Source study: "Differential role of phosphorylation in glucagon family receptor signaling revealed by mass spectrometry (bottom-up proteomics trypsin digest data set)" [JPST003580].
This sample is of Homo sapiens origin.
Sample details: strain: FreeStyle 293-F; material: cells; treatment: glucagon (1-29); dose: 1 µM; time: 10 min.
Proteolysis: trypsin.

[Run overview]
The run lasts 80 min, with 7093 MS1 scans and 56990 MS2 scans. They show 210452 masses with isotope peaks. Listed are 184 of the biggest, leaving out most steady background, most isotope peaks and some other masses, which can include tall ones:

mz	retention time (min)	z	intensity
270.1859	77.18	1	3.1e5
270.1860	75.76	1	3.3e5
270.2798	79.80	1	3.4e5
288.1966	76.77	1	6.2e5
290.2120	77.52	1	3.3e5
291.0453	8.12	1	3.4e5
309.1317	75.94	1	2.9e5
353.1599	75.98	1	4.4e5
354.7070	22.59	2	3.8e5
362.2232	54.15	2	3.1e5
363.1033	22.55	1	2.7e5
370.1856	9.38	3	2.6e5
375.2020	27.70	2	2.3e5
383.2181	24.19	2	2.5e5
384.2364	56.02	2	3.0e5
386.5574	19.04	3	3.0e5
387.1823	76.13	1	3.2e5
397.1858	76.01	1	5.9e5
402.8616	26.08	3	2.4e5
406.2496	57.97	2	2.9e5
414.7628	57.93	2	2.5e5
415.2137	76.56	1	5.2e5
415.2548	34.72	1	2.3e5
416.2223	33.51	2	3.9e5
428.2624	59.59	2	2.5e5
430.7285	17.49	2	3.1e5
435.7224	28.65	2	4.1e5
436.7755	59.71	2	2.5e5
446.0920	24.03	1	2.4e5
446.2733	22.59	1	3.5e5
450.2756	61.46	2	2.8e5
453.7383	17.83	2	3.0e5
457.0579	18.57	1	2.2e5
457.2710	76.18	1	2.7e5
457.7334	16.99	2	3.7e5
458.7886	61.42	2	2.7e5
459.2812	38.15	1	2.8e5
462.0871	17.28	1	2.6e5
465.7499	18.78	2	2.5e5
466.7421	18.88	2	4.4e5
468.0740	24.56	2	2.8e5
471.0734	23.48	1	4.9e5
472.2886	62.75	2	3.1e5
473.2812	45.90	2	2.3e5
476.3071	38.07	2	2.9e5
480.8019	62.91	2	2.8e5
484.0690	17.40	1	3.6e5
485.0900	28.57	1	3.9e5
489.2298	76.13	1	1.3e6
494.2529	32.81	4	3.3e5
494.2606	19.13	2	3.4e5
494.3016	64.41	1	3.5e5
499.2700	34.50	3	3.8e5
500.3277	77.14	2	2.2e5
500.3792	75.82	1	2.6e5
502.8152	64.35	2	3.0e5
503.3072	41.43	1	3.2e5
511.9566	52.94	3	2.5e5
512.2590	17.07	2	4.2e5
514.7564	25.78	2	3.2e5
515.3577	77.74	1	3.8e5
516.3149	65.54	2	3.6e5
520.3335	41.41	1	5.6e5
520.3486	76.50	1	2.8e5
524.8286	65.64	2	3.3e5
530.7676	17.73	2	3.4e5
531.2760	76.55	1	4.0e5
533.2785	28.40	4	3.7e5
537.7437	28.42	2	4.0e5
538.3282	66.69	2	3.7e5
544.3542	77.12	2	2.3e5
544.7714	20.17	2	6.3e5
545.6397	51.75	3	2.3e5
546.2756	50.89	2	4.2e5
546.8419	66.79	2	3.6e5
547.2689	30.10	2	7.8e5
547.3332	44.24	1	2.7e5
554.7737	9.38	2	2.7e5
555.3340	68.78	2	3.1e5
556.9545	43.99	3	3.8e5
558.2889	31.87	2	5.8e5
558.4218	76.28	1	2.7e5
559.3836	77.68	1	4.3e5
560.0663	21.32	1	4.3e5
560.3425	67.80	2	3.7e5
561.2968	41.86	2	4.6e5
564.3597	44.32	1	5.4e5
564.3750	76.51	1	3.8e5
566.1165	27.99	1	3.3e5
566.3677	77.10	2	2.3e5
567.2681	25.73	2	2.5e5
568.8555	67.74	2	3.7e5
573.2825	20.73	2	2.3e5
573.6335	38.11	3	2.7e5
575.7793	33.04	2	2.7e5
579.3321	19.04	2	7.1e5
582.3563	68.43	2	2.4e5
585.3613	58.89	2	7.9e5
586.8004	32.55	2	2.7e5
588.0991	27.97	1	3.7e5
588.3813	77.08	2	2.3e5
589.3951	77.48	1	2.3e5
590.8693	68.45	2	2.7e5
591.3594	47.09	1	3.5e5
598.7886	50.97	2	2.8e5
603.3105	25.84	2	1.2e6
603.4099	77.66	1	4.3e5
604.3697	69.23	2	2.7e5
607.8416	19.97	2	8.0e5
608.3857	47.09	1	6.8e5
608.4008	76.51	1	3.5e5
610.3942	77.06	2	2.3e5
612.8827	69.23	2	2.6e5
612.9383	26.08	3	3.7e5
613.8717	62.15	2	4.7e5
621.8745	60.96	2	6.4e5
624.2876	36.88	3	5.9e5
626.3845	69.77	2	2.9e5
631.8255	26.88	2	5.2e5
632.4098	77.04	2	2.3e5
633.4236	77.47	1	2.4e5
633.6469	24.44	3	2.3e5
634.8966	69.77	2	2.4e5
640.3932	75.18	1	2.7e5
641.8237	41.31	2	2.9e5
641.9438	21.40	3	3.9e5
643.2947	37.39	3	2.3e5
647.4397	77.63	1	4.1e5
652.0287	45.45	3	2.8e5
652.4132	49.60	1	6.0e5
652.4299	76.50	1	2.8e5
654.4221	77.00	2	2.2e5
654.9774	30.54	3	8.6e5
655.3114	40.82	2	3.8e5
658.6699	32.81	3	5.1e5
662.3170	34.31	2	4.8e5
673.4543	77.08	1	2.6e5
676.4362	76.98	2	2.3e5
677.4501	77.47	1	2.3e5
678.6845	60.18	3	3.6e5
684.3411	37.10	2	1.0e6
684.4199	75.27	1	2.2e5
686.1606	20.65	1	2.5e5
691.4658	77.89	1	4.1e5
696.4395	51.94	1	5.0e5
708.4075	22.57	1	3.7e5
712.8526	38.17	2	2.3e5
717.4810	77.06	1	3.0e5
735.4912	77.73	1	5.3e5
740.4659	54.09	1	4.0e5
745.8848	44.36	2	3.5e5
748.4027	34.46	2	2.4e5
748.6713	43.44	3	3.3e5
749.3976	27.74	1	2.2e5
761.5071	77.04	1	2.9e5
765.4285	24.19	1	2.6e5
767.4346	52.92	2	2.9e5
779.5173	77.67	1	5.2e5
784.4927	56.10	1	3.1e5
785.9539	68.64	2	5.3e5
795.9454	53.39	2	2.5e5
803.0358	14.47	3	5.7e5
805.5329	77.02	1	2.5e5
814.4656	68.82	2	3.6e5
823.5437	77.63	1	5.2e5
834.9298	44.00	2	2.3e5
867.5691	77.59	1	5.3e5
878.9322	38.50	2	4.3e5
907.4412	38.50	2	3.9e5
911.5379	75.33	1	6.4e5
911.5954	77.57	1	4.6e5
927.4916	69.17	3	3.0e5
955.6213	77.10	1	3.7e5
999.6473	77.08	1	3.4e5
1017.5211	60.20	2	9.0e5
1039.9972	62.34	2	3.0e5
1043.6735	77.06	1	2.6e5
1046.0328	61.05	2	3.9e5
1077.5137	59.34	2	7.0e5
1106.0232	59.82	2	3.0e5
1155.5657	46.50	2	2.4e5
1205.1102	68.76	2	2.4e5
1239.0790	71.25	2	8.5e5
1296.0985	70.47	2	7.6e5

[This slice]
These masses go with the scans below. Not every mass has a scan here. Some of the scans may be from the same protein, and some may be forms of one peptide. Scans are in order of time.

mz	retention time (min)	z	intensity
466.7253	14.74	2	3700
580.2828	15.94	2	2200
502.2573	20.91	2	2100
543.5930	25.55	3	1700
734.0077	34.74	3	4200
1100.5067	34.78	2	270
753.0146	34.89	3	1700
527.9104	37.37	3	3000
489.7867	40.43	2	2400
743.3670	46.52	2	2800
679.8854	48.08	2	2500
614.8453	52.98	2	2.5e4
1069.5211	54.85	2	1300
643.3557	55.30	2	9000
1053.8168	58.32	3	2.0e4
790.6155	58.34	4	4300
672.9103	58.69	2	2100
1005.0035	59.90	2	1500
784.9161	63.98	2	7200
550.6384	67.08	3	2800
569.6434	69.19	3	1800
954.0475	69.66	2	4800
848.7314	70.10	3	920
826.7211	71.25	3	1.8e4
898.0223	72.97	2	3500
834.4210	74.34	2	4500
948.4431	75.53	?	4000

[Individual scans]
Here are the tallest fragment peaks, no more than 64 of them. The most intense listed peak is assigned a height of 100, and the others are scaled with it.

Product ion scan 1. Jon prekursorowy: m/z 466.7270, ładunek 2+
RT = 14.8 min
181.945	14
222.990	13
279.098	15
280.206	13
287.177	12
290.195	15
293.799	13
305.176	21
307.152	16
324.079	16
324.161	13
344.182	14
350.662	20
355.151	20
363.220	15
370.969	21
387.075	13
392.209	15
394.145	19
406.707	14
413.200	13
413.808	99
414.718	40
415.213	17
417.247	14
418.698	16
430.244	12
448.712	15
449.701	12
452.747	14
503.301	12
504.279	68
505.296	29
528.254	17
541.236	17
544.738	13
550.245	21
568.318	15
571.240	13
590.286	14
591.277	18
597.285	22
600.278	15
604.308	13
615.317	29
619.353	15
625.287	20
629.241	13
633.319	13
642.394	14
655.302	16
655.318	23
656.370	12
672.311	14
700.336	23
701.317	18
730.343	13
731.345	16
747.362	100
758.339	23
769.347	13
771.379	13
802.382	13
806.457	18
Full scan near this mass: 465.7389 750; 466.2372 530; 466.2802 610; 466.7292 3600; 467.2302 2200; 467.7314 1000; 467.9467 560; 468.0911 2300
ID: (cam)-GANESLER (prob. 0.70)
Explained peaks:
y3: 417.25
y4: 504.28
y5: 633.32
y6: 747.36
b7: 758.34
y5-H2O: 615.32
y6-NH3: 730.34

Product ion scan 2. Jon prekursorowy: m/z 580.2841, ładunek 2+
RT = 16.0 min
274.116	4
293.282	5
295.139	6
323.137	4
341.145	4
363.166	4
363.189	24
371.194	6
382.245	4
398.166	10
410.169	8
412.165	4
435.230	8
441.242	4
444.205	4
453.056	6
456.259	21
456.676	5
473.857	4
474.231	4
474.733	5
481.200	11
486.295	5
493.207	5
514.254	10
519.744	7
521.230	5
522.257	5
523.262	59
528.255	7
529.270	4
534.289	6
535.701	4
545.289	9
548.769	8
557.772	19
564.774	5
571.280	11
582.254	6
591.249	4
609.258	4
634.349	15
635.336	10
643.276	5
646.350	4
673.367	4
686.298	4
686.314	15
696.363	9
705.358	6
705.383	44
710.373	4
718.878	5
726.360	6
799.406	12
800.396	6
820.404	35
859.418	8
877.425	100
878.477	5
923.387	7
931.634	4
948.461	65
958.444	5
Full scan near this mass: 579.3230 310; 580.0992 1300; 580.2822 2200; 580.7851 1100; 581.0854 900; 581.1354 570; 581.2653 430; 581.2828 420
ID: no confident match

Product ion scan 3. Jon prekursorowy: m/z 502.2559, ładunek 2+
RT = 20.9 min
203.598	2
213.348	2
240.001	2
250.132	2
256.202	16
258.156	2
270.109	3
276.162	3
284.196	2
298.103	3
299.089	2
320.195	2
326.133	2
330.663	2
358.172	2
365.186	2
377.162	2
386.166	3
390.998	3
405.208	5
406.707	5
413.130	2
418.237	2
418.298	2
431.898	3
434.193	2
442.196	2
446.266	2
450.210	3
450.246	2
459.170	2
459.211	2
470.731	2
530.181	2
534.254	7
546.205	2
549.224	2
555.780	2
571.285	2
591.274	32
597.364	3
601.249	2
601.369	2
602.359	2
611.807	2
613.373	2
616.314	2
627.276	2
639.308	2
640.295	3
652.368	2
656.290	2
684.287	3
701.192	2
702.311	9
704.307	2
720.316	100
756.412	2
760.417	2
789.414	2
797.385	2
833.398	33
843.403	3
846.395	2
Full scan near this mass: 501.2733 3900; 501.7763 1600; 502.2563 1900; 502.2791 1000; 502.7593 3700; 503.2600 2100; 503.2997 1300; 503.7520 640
ID: (cam)-LLEGEETR (prob. 0.85)
Explained peaks:
y3: 405.21
y4: 534.25
y5: 591.27
y6: 720.32
y7: 833.40
b2: 284.20
y2-H2O: 258.16
y6-H2O: 702.31
a2: 256.20

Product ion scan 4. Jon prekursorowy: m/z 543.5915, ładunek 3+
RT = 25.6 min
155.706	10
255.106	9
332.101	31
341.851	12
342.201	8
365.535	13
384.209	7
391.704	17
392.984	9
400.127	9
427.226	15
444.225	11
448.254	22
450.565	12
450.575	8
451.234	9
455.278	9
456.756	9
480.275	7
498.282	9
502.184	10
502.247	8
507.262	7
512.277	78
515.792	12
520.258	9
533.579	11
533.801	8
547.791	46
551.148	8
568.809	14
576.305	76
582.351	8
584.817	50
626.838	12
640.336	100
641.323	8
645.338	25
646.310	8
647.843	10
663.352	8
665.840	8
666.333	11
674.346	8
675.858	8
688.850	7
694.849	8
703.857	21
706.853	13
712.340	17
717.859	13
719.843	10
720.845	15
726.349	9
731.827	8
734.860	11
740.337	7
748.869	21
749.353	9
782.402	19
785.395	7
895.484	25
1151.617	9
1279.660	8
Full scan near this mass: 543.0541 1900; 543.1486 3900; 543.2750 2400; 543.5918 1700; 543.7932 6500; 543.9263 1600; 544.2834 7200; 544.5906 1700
ID: M(ox)REIVHIQAGQC(cam)GN (prob. 0.50); else M(ox)REIVHLQAGQC(cam)GN (prob. 0.50)
These differ only by I and L, which have the same mass.
Explained peaks for the first candidate:
b5: 645.34
b6: 782.40
b6++: 391.70
b7: 895.48
b8++: 512.28
b9++: 547.79
b10: 1151.62
b10++: 576.31
b11: 1279.66
b11++: 640.34
b13++: 748.87
y3-H2O: 332.10
EIV internal: 342.20

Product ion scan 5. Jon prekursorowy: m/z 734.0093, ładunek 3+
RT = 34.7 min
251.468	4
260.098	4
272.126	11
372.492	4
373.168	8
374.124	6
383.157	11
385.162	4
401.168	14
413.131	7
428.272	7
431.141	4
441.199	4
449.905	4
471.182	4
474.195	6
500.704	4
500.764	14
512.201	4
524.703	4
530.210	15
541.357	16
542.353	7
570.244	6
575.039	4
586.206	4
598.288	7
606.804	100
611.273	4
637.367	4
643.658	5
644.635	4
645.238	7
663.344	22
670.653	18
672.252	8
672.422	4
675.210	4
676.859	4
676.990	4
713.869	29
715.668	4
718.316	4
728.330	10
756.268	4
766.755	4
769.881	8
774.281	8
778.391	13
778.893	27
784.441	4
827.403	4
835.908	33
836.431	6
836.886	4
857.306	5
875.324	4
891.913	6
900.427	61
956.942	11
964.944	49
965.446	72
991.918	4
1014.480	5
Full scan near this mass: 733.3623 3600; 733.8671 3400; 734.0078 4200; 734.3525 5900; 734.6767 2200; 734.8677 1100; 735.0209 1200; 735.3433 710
ID: GDVEEDETIPDSEQDIRPR (prob. 0.99)
Explained peaks:
y3: 428.27
y4: 541.36
y6: 784.44
y8++: 500.76
y10++: 606.80
y11++: 663.34
y12++: 713.87
y13++: 778.39
y14++: 835.91
y15++: 900.43
y16++: 964.94
y17++: 1014.48
b3: 272.13
b4: 401.17
b5: 530.21
b6: 645.24
b7: 774.28
b8: 875.32
y10-NH3++: 598.29
y13-NH3++: 769.88
y15-NH3++: 891.91
b4-H2O: 383.16
b5-H2O: 512.20
b7-H2O: 756.27
parent-NH3+++: 728.33
PDSEQD internal: 672.25
y16++ isotope: 965.45

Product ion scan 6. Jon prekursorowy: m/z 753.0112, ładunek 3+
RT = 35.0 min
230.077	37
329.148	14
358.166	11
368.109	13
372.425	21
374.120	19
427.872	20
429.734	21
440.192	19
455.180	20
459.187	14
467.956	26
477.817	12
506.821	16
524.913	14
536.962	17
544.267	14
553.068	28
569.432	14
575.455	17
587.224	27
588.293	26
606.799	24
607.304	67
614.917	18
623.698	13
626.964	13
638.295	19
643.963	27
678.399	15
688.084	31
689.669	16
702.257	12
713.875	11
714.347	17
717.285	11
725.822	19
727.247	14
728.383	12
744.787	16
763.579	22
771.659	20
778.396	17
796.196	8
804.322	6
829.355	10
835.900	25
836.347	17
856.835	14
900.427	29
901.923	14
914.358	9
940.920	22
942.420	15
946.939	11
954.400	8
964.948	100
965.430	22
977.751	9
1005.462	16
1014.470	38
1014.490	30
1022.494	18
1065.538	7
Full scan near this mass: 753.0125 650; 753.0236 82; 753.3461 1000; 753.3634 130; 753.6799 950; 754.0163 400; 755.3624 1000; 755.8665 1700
ID: (cam)-GDVEEDETIPDSEQDIRPR (prob. 0.40)
Explained peaks:
y10++: 606.80
y12++: 713.88
y13++: 778.40
y14++: 835.90
y15++: 900.43
y16++: 964.95
y17++: 1014.47
b2: 230.08
b3: 329.15
b5: 587.22
b6: 702.26
y17-H2O++: 1005.46
EED internal: 374.12

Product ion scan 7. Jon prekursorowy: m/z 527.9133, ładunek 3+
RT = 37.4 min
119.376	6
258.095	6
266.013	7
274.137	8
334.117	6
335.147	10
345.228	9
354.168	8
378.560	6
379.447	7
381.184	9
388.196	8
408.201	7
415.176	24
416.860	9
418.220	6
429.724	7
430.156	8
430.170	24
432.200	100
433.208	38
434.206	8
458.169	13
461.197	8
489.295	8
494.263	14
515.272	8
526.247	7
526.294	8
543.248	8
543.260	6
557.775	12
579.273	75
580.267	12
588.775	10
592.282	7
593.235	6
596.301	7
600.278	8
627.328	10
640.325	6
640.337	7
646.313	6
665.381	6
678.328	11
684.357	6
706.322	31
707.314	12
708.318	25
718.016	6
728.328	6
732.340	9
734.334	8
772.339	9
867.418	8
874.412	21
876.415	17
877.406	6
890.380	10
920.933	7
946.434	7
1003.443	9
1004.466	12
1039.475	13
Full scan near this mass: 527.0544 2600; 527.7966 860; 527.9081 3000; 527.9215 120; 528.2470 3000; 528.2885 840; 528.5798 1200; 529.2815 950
ID: LYEHYPAEFPC(cam)R (prob. 0.99)
Explained peaks:
y2: 335.15
y3: 432.20
y4: 579.27
y5: 708.32
y7: 876.42
y8: 1039.48
y9++: 588.78
b4: 543.26
b5: 706.32
b7: 874.41
b8: 1003.44
y3-NH3: 415.18
a5: 678.33
YEHY internal: 593.24

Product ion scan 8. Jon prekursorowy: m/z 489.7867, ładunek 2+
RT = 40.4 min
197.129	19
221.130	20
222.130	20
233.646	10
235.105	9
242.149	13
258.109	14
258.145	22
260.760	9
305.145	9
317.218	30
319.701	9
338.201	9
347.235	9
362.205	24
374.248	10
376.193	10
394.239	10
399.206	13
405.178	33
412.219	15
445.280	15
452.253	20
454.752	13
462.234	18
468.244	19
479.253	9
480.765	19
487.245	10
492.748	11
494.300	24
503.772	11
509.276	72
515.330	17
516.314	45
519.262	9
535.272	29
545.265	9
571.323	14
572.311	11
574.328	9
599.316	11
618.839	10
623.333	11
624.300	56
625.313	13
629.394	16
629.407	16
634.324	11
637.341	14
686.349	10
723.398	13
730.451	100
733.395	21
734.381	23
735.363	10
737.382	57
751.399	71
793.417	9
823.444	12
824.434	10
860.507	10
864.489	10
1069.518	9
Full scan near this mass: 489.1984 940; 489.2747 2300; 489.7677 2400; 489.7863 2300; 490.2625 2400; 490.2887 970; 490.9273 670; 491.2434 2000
ID: TFTLAQAVK (prob. 0.99)
Explained peaks:
y3: 317.22
y4: 445.28
y5: 516.31
y6: 629.39
y7: 730.45
b7: 733.40
a2: 221.13
Probably mixed in: QLLDFSQK [z=2] - b2 242.15, y3 362.21, y4 509.28, y5 624.30, y6 737.38

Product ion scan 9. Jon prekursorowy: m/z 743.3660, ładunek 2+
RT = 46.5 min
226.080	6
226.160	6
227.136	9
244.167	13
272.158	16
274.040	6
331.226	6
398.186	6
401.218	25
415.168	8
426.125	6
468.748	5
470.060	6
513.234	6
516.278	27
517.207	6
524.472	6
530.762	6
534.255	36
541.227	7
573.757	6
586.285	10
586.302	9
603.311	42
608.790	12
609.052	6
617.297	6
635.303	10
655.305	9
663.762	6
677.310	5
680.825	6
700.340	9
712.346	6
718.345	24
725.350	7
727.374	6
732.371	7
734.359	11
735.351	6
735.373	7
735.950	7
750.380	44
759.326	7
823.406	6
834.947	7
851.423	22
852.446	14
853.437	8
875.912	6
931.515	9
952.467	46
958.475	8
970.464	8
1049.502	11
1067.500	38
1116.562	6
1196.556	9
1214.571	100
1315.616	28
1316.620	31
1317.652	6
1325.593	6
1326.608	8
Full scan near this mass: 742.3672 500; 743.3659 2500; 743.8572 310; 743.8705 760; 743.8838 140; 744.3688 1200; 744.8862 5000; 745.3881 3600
ID: (cam)-LTFDTTFSPNTGK (prob. 0.90)
Explained peaks:
y5: 516.28
y6: 603.31
y7: 750.38
y8: 851.42
y9: 952.47
y11: 1214.57
y12: 1315.62
b2: 272.16
b4: 534.26
b5: 635.30
b8: 970.46
b9: 1067.50
y6-NH3: 586.29
y7-H2O: 732.37
y11-H2O: 1196.56
b3-H2O: 401.22
b5-H2O: 617.30
b6-H2O: 718.35
b9-H2O: 1049.50
a2: 244.17
parent-H2O++: 734.36
y12 isotope: 1316.62

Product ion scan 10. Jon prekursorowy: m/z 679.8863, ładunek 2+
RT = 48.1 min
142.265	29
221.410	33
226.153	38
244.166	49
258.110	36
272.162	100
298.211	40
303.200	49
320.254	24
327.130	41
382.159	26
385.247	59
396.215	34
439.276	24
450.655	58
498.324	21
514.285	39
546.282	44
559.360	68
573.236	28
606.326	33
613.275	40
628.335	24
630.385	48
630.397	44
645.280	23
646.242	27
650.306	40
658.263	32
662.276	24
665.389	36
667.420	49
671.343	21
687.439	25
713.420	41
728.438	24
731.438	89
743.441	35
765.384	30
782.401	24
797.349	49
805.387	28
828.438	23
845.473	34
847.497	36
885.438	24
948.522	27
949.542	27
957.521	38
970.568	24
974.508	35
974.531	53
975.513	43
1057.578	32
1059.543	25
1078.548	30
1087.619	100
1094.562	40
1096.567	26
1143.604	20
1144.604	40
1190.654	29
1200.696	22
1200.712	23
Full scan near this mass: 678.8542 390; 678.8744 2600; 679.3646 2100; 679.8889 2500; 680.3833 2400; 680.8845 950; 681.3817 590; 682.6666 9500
ID: (cam)-TLLENTAITIGR (prob. 0.85)
Explained peaks:
y5: 559.36
y6: 630.40
y9: 974.53
y10: 1087.62
y11: 1200.70
b2: 272.16
b3: 385.25
b4: 514.29
b5: 628.34
a2: 244.17

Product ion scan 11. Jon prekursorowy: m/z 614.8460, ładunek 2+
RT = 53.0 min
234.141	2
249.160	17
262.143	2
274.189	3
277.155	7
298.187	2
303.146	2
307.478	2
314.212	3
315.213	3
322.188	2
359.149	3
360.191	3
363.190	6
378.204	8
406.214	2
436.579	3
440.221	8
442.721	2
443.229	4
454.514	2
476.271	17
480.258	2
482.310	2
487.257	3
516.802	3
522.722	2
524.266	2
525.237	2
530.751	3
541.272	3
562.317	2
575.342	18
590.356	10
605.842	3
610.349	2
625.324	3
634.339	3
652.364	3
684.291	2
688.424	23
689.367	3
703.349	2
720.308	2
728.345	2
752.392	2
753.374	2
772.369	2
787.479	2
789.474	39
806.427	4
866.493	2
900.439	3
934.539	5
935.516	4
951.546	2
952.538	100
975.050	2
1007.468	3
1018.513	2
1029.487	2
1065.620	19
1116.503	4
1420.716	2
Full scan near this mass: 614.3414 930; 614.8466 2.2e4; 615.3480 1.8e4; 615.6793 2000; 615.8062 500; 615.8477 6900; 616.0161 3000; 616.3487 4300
ID: YLYTLVITDK (prob. 0.99)
Explained peaks:
y2: 262.14
y3: 363.19
y4: 476.27
y5: 575.34
y6: 688.42
y7: 789.47
y8: 952.54
y9: 1065.62
b2: 277.16
b3: 440.22
b4: 541.27
b7: 866.49
y8-H2O: 934.54
y8-NH3: 935.52
a2: 249.16
parent-H2O++: 605.84
LYT-H2O internal: 360.19
LYT internal: 378.20

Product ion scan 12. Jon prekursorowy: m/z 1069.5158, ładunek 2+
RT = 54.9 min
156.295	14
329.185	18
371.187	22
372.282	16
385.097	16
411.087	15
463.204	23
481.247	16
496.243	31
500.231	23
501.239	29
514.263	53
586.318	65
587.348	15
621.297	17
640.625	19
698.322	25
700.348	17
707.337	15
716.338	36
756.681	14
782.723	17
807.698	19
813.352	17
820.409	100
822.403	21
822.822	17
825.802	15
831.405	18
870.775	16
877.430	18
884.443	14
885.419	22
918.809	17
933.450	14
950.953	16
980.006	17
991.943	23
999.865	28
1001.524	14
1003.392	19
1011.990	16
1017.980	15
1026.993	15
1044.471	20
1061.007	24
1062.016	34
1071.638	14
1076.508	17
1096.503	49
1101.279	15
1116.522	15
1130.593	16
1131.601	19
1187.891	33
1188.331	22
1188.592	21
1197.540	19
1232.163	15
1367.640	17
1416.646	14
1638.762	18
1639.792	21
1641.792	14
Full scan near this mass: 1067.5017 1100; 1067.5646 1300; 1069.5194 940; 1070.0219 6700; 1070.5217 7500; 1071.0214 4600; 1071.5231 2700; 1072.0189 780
ID: (cam)-ALEEPGPAADPTAFQGPWAR (prob. 0.20); else HPGPGSFGRGGSLGLGGGGGM(ox)GPR (prob. 0.10)
More than one sequence is compatible with the scan.
Explained peaks for the first candidate:
y5: 586.32
y10: 1130.59
y17++: 884.44
b3: 371.19
b4: 500.23
b8: 822.40
parent-NH3++: 1061.01
y10 isotope: 1131.60

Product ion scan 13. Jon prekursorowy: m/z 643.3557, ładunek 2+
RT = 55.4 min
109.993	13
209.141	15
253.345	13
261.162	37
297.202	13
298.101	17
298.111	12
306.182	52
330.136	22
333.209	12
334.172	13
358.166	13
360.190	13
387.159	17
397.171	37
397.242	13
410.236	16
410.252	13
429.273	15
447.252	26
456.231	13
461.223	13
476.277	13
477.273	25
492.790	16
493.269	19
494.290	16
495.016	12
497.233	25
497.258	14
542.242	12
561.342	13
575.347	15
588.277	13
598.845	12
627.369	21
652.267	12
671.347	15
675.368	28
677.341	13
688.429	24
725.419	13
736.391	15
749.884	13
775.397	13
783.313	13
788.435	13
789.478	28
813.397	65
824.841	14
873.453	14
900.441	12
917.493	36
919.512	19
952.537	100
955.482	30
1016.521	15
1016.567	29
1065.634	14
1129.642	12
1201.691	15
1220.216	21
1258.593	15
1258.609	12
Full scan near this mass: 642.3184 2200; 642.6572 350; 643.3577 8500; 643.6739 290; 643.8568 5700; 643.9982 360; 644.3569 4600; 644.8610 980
Relative to scan 11, this peptide measures about 57.02 Da heavier. Shared peaks include scan 11's y4, y5, y6, y7, y8 and y9. Moved by the same mass: scan 11's b2 to 334.17, b3 to 497.23.
ID: (cam)-YLYTLVITDK (prob. 0.85)
Explained peaks:
y4: 476.28
y5: 575.35
y6: 688.43
y7: 789.48
y8: 952.54
y9: 1065.63
b2: 334.17
b3: 497.23
a2: 306.18
YTLV internal: 477.27

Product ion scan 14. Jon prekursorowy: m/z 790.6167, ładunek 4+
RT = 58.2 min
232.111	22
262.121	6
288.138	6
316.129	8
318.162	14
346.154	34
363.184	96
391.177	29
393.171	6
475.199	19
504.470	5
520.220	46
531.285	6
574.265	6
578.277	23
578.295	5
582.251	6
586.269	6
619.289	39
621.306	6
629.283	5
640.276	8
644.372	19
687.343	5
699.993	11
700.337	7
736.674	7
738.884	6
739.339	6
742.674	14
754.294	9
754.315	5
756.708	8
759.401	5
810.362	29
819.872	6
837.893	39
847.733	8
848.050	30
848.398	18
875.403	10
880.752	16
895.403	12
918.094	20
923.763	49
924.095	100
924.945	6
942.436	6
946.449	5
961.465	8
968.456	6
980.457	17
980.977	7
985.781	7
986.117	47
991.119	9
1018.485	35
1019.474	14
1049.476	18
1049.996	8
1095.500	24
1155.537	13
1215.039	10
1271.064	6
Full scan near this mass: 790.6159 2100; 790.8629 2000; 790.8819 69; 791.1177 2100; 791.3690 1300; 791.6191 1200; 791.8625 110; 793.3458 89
ID: (cam)-FWEVISDEHGIDPTGTYHGDSDLQLDR (prob. 0.85)
Explained peaks:
y4: 531.29
y5: 644.37
y6: 759.40
y8: 961.47
y9: 1018.49
y10: 1155.54
y10++: 578.28
y15++: 837.89
y16++: 895.40
y18++: 980.46
y20+++: 742.67
y23++: 1271.06
y23+++: 847.73
y24+++: 880.75
y25+++: 923.76
y26+++: 985.78
b2: 391.18
b3: 520.22
b4: 619.29
b10++: 629.28
a2: 363.18
WE internal: 316.13
y25+++ isotope: 924.10

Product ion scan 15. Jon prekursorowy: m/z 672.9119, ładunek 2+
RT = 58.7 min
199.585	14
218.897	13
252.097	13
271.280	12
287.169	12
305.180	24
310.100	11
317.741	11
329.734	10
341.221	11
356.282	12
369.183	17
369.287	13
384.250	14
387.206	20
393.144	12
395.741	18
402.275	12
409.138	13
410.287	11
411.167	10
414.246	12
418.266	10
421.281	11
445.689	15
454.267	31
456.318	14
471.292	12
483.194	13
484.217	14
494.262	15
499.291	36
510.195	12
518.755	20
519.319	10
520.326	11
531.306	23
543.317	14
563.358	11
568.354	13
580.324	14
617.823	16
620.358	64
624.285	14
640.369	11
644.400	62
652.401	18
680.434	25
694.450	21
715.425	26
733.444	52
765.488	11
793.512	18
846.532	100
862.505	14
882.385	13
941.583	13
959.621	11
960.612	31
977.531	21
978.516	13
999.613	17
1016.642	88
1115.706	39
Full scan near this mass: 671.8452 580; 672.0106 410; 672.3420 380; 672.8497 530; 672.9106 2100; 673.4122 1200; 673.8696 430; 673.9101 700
ID: (cam)-ATVGILITTIASK (prob. 0.75)
Explained peaks:
y3: 305.18
y4: 418.27
y5: 519.32
y6: 620.36
y7: 733.44
y8: 846.53
y9: 959.62
y10: 1016.64
y11: 1115.71
b5: 499.29
y3-H2O: 287.17
y7-H2O: 715.43
y10-NH3: 999.61
a5: 471.29

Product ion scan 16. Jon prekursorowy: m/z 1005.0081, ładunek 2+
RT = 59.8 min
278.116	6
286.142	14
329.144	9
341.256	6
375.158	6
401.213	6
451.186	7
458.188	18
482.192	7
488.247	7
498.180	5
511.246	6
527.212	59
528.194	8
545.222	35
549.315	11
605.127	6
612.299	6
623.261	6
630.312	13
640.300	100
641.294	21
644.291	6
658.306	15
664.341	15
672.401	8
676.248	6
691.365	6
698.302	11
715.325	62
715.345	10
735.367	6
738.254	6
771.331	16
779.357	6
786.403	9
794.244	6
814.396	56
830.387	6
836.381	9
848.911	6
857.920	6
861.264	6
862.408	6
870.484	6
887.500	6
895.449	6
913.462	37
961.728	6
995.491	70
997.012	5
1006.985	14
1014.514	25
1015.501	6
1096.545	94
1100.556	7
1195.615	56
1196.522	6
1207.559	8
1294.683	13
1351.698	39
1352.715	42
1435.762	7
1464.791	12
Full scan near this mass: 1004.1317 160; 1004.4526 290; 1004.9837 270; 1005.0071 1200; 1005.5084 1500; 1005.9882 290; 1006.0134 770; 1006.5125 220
ID: (cam)-LDDGSIGVVTPYADQVFR (prob. 0.70)
Explained peaks:
y4: 549.32
y5: 664.34
y8: 995.49
y9: 1096.55
y10: 1195.62
y11: 1294.68
y12: 1351.70
y13: 1464.79
b2: 286.14
b4: 458.19
b5: 545.22
b6: 658.31
b7: 715.33
b8: 814.40
b9: 913.46
b10: 1014.51
b5-H2O: 527.21
b6-H2O: 640.30
b9-H2O: 895.45
a6: 630.31
a8: 786.40

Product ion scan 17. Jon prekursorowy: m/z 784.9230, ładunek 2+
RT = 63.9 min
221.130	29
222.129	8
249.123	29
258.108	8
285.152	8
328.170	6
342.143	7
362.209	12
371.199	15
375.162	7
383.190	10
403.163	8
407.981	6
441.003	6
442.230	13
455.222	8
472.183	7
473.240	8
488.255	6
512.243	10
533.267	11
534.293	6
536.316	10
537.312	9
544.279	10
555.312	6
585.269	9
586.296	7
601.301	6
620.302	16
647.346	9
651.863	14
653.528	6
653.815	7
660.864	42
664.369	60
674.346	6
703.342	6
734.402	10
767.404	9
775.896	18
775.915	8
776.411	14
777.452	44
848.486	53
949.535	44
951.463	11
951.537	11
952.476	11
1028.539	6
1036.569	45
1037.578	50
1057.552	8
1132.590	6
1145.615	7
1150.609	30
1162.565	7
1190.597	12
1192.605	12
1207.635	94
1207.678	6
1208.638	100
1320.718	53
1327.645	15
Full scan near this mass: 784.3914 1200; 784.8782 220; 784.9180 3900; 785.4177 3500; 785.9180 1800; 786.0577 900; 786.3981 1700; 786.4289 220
ID: TFIGNSTAIQELFK (prob. 0.99)
Explained peaks:
y4: 536.32
y5: 664.37
y6: 777.45
y7: 848.49
y8: 949.54
y9: 1036.57
y10: 1150.61
y11: 1207.64
y12: 1320.72
y12++: 660.86
y13++: 734.40
b2: 249.12
b3: 362.21
b5: 533.27
b6: 620.30
b11: 1162.57
y5-NH3: 647.35
y10-H2O: 1132.59
y11-NH3: 1190.60
y12-H2O++: 651.86
b7-H2O: 703.34
a2: 221.13
parent-H2O++: 775.92
parent-NH3++: 776.41
QE internal: 258.11
AIQE internal: 442.23
y9 isotope: 1037.58
y11 isotope: 1208.64

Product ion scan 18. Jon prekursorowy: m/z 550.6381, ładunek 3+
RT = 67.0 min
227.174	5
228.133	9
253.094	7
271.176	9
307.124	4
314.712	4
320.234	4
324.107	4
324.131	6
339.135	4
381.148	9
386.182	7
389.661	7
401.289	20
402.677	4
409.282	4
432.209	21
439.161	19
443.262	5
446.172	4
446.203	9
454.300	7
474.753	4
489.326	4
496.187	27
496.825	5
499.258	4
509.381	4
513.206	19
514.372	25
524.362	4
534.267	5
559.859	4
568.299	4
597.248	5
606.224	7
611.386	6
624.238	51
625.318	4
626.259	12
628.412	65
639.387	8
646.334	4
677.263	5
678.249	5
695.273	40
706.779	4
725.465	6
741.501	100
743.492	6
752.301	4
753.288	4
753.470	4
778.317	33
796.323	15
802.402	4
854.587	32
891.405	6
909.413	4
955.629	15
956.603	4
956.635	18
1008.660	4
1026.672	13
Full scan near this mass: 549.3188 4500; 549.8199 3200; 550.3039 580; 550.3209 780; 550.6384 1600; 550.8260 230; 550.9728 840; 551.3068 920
ID: HDADGQATLLNLLLR (prob. 0.99)
Explained peaks:
y3: 401.29
y4: 514.37
y5: 628.41
y5++: 314.71
y6: 741.50
y7: 854.59
y8: 955.63
y9: 1026.67
b2: 253.09
b3: 324.13
b4: 439.16
b5: 496.19
b6: 624.24
b7: 695.27
b8: 796.32
b9: 909.41
b12++: 625.32
y2-NH3: 271.18
y5-NH3: 611.39
y9-H2O: 1008.66
b6-H2O: 606.22
b7-H2O: 677.26
b7-NH3: 678.25
b7-H2O++: 339.14
b8-H2O: 778.32
b8-H2O++: 389.66
b9-H2O: 891.41
b9-H2O++: 446.20
LL internal: 227.17
y8 isotope: 956.64

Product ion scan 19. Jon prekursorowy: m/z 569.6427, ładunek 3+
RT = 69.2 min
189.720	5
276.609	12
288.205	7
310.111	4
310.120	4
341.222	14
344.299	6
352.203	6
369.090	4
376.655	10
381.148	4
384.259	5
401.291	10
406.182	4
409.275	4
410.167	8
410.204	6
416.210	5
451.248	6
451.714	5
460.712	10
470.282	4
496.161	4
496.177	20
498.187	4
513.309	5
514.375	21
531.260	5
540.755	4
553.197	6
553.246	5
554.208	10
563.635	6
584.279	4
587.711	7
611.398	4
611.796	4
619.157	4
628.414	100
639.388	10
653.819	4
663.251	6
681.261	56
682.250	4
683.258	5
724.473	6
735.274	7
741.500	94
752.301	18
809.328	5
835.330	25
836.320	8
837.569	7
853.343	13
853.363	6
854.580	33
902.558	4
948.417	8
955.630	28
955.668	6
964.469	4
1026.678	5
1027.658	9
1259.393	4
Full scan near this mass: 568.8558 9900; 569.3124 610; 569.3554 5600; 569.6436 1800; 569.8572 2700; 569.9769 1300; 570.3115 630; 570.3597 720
ID: (cam)-HDADGQATLLNLLLR (prob. 0.40); else H(cam)DADGQATLLNLLLR (prob. 0.25); else HD(cam)ADGQATLLNLLLR (prob. 0.05)
These differ only in where the modification sits.
Explained peaks for the first candidate:
y2: 288.21
y3: 401.29
y4: 514.38
y5: 628.41
y6: 741.50
y7: 854.58
y8: 955.63
y9: 1026.68
b2: 310.11
b3: 381.15
b4: 496.18
b5: 553.20
b6: 681.26
b7: 752.30
b7++: 376.66
b8: 853.34
b12++: 653.82
y3-NH3: 384.26
y5-NH3: 611.40
y6-NH3: 724.47
y7-NH3: 837.57
b6-H2O: 663.25
b7-NH3: 735.27
b8-H2O: 835.33
b8-NH3: 836.32
b9-H2O: 948.42
b10-H2O++: 531.26
parent-H2O+++: 563.64

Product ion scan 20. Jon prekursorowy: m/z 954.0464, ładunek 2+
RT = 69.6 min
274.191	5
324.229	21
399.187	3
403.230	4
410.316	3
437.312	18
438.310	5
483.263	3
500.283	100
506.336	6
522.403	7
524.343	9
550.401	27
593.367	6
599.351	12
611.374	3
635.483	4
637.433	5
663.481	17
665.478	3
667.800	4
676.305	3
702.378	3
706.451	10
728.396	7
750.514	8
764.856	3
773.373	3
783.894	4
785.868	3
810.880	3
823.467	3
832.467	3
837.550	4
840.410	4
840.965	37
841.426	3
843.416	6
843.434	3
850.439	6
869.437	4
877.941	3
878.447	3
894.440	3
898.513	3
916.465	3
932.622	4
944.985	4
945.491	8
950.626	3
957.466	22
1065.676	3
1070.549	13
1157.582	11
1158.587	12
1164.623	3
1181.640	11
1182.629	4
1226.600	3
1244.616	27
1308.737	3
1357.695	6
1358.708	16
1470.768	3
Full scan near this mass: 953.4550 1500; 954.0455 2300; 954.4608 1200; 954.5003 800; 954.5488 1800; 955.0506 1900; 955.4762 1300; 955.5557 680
ID: LIPLLLSSLNDEVPEVR (prob. 0.99)
Explained peaks:
y2: 274.19
y3: 403.23
y4: 500.28
y5: 599.35
y6: 728.40
y7: 843.42
y8: 957.47
y9: 1070.55
y10: 1157.58
y11: 1244.62
y12: 1357.70
y13: 1470.77
y15++: 840.97
b3: 324.23
b4: 437.31
b5: 550.40
b6: 663.48
b7: 750.51
b8: 837.55
b9: 950.63
b12: 1308.74
y4-NH3: 483.26
y11-H2O: 1226.60
b9-H2O: 932.62
a5: 522.40
a6: 635.48
PLLLS internal: 524.34
PLLLSS internal: 611.37
y10 isotope: 1158.59

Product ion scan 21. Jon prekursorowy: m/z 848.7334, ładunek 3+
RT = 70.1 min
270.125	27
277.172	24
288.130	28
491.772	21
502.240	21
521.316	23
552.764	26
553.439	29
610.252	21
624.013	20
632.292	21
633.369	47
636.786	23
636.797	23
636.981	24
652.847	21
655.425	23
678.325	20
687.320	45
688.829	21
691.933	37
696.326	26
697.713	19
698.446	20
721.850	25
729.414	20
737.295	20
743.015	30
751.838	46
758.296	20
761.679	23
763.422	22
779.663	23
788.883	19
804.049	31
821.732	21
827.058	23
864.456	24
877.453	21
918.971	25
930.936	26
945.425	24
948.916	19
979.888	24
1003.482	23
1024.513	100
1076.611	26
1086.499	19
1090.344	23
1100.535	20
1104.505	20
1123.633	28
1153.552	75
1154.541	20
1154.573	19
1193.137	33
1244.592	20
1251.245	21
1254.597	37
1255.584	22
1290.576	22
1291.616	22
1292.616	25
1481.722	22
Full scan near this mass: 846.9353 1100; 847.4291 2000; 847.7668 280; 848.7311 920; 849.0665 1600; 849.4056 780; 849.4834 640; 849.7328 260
ID: no peptide assigned

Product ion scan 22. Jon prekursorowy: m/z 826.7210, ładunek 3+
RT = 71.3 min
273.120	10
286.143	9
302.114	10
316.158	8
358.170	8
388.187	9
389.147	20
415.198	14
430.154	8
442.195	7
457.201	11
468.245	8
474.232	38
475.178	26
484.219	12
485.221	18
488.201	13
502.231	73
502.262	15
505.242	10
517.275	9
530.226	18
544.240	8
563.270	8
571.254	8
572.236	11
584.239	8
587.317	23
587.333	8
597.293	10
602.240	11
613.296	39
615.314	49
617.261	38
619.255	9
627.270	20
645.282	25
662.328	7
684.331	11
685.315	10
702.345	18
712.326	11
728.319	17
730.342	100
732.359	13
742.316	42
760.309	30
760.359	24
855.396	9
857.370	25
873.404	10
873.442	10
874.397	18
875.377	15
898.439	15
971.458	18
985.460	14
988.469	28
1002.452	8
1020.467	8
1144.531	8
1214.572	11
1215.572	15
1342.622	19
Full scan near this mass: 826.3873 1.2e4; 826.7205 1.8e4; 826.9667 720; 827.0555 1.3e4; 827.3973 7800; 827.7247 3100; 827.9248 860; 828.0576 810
ID: EN(deam)SEYFFRVFAENQAGLSDPR isolated at M+1 (prob. 0.20); else ENSEYFFRVFAEN(deam)QAGLSDPR isolated at M+1 (prob. 0.10); else DRHEFRFPEEEFDGHQFQK (prob. 0.05)
Explained peaks for the first candidate:
y4: 474.23
y5: 587.32
y13++: 702.35
b17++: 1002.45
y4-NH3: 457.20

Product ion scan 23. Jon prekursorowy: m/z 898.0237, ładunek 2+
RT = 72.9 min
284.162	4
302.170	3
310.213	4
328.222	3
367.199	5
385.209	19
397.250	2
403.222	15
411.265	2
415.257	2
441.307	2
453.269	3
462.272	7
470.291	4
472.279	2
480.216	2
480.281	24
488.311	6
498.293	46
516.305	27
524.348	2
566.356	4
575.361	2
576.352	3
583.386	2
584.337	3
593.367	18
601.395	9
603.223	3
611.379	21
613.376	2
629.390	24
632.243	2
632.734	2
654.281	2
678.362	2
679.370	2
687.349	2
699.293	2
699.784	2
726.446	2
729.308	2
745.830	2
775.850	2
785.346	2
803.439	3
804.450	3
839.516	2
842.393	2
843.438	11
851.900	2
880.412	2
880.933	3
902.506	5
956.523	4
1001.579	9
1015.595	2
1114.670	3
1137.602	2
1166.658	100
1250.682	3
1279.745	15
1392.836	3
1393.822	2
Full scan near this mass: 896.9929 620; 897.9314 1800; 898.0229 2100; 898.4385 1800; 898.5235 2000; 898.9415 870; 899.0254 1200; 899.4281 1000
ID: unknown

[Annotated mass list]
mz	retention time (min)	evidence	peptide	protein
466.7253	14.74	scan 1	(cam)-GANESLER (uncertain)	INA, if the peptide is right
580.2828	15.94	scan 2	unknown	-
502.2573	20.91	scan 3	(cam)-LLEGEETR	INA (or a close relative)
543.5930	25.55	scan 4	M(ox)REIVHIQAGQC(cam)GN (I or L uncertain)	TUBB (or a close relative)
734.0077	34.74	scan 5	GDVEEDETIPDSEQDIRPR	TNPO1
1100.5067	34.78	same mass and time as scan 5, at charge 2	GDVEEDETIPDSEQDIRPR	TNPO1
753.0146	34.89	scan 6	(cam)-GDVEEDETIPDSEQDIRPR (only a guess)	TNPO1, if the peptide is right
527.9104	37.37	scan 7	LYEHYPAEFPC(cam)R	HELZ
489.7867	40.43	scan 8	TFTLAQAVK	HELZ
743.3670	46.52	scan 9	(cam)-LTFDTTFSPNTGK	VDAC2
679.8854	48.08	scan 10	(cam)-TLLENTAITIGR	TNPO1
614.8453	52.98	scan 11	YLYTLVITDK	RPL38
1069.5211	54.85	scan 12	(cam)-ALEEPGPAADPTAFQGPWAR (only a guess)	DNAAF5, if the peptide is right
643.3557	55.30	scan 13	(cam)-YLYTLVITDK	RPL38
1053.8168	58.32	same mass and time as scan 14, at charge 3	(cam)-FWEVISDEHGIDPTGTYHGDSDLQLDR	TUBB
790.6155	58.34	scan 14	(cam)-FWEVISDEHGIDPTGTYHGDSDLQLDR	TUBB
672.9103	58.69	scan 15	(cam)-ATVGILITTIASK (uncertain)	TNPO1, if the peptide is right
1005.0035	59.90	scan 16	(cam)-LDDGSIGVVTPYADQVFR (uncertain)	HELZ, if the peptide is right
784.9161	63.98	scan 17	TFIGNSTAIQELFK	TUBB (or a close relative)
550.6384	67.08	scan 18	HDADGQATLLNLLLR	PSMD3
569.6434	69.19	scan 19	(cam)-HDADGQATLLNLLLR (only a guess)	PSMD3, if the peptide is right
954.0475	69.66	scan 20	LIPLLLSSLNDEVPEVR	DNAAF5
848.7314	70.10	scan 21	unknown	-
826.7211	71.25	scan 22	EN(deam)SEYFFRVFAENQAGLSDPR isolated at M+1 (only a guess)	TTN, if the peptide is right
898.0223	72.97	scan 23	unknown	-
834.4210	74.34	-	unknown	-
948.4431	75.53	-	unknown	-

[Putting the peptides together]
- Scans 4, 14 and 17: 3 peptides of Tubulin beta chain (TUBB, P07437). These scans cover residues 1-14, 20-46 and 366-379 of its 444 residues. 2 of the peptides could also come from a close relative.
- Scans 5 and 10: 2 peptides of Transportin-1 (TNPO1, Q92973). These scans cover residues 328-346 and 774-785 of its 898 residues. Scans 6 and 15 may belong here too.
- Scans 7 and 8: 2 peptides of Probable helicase with zinc finger domain (HELZ, P42694). These scans cover residues 675-683 and 848-859 of its 1942 residues. Scan 16 may belong here too.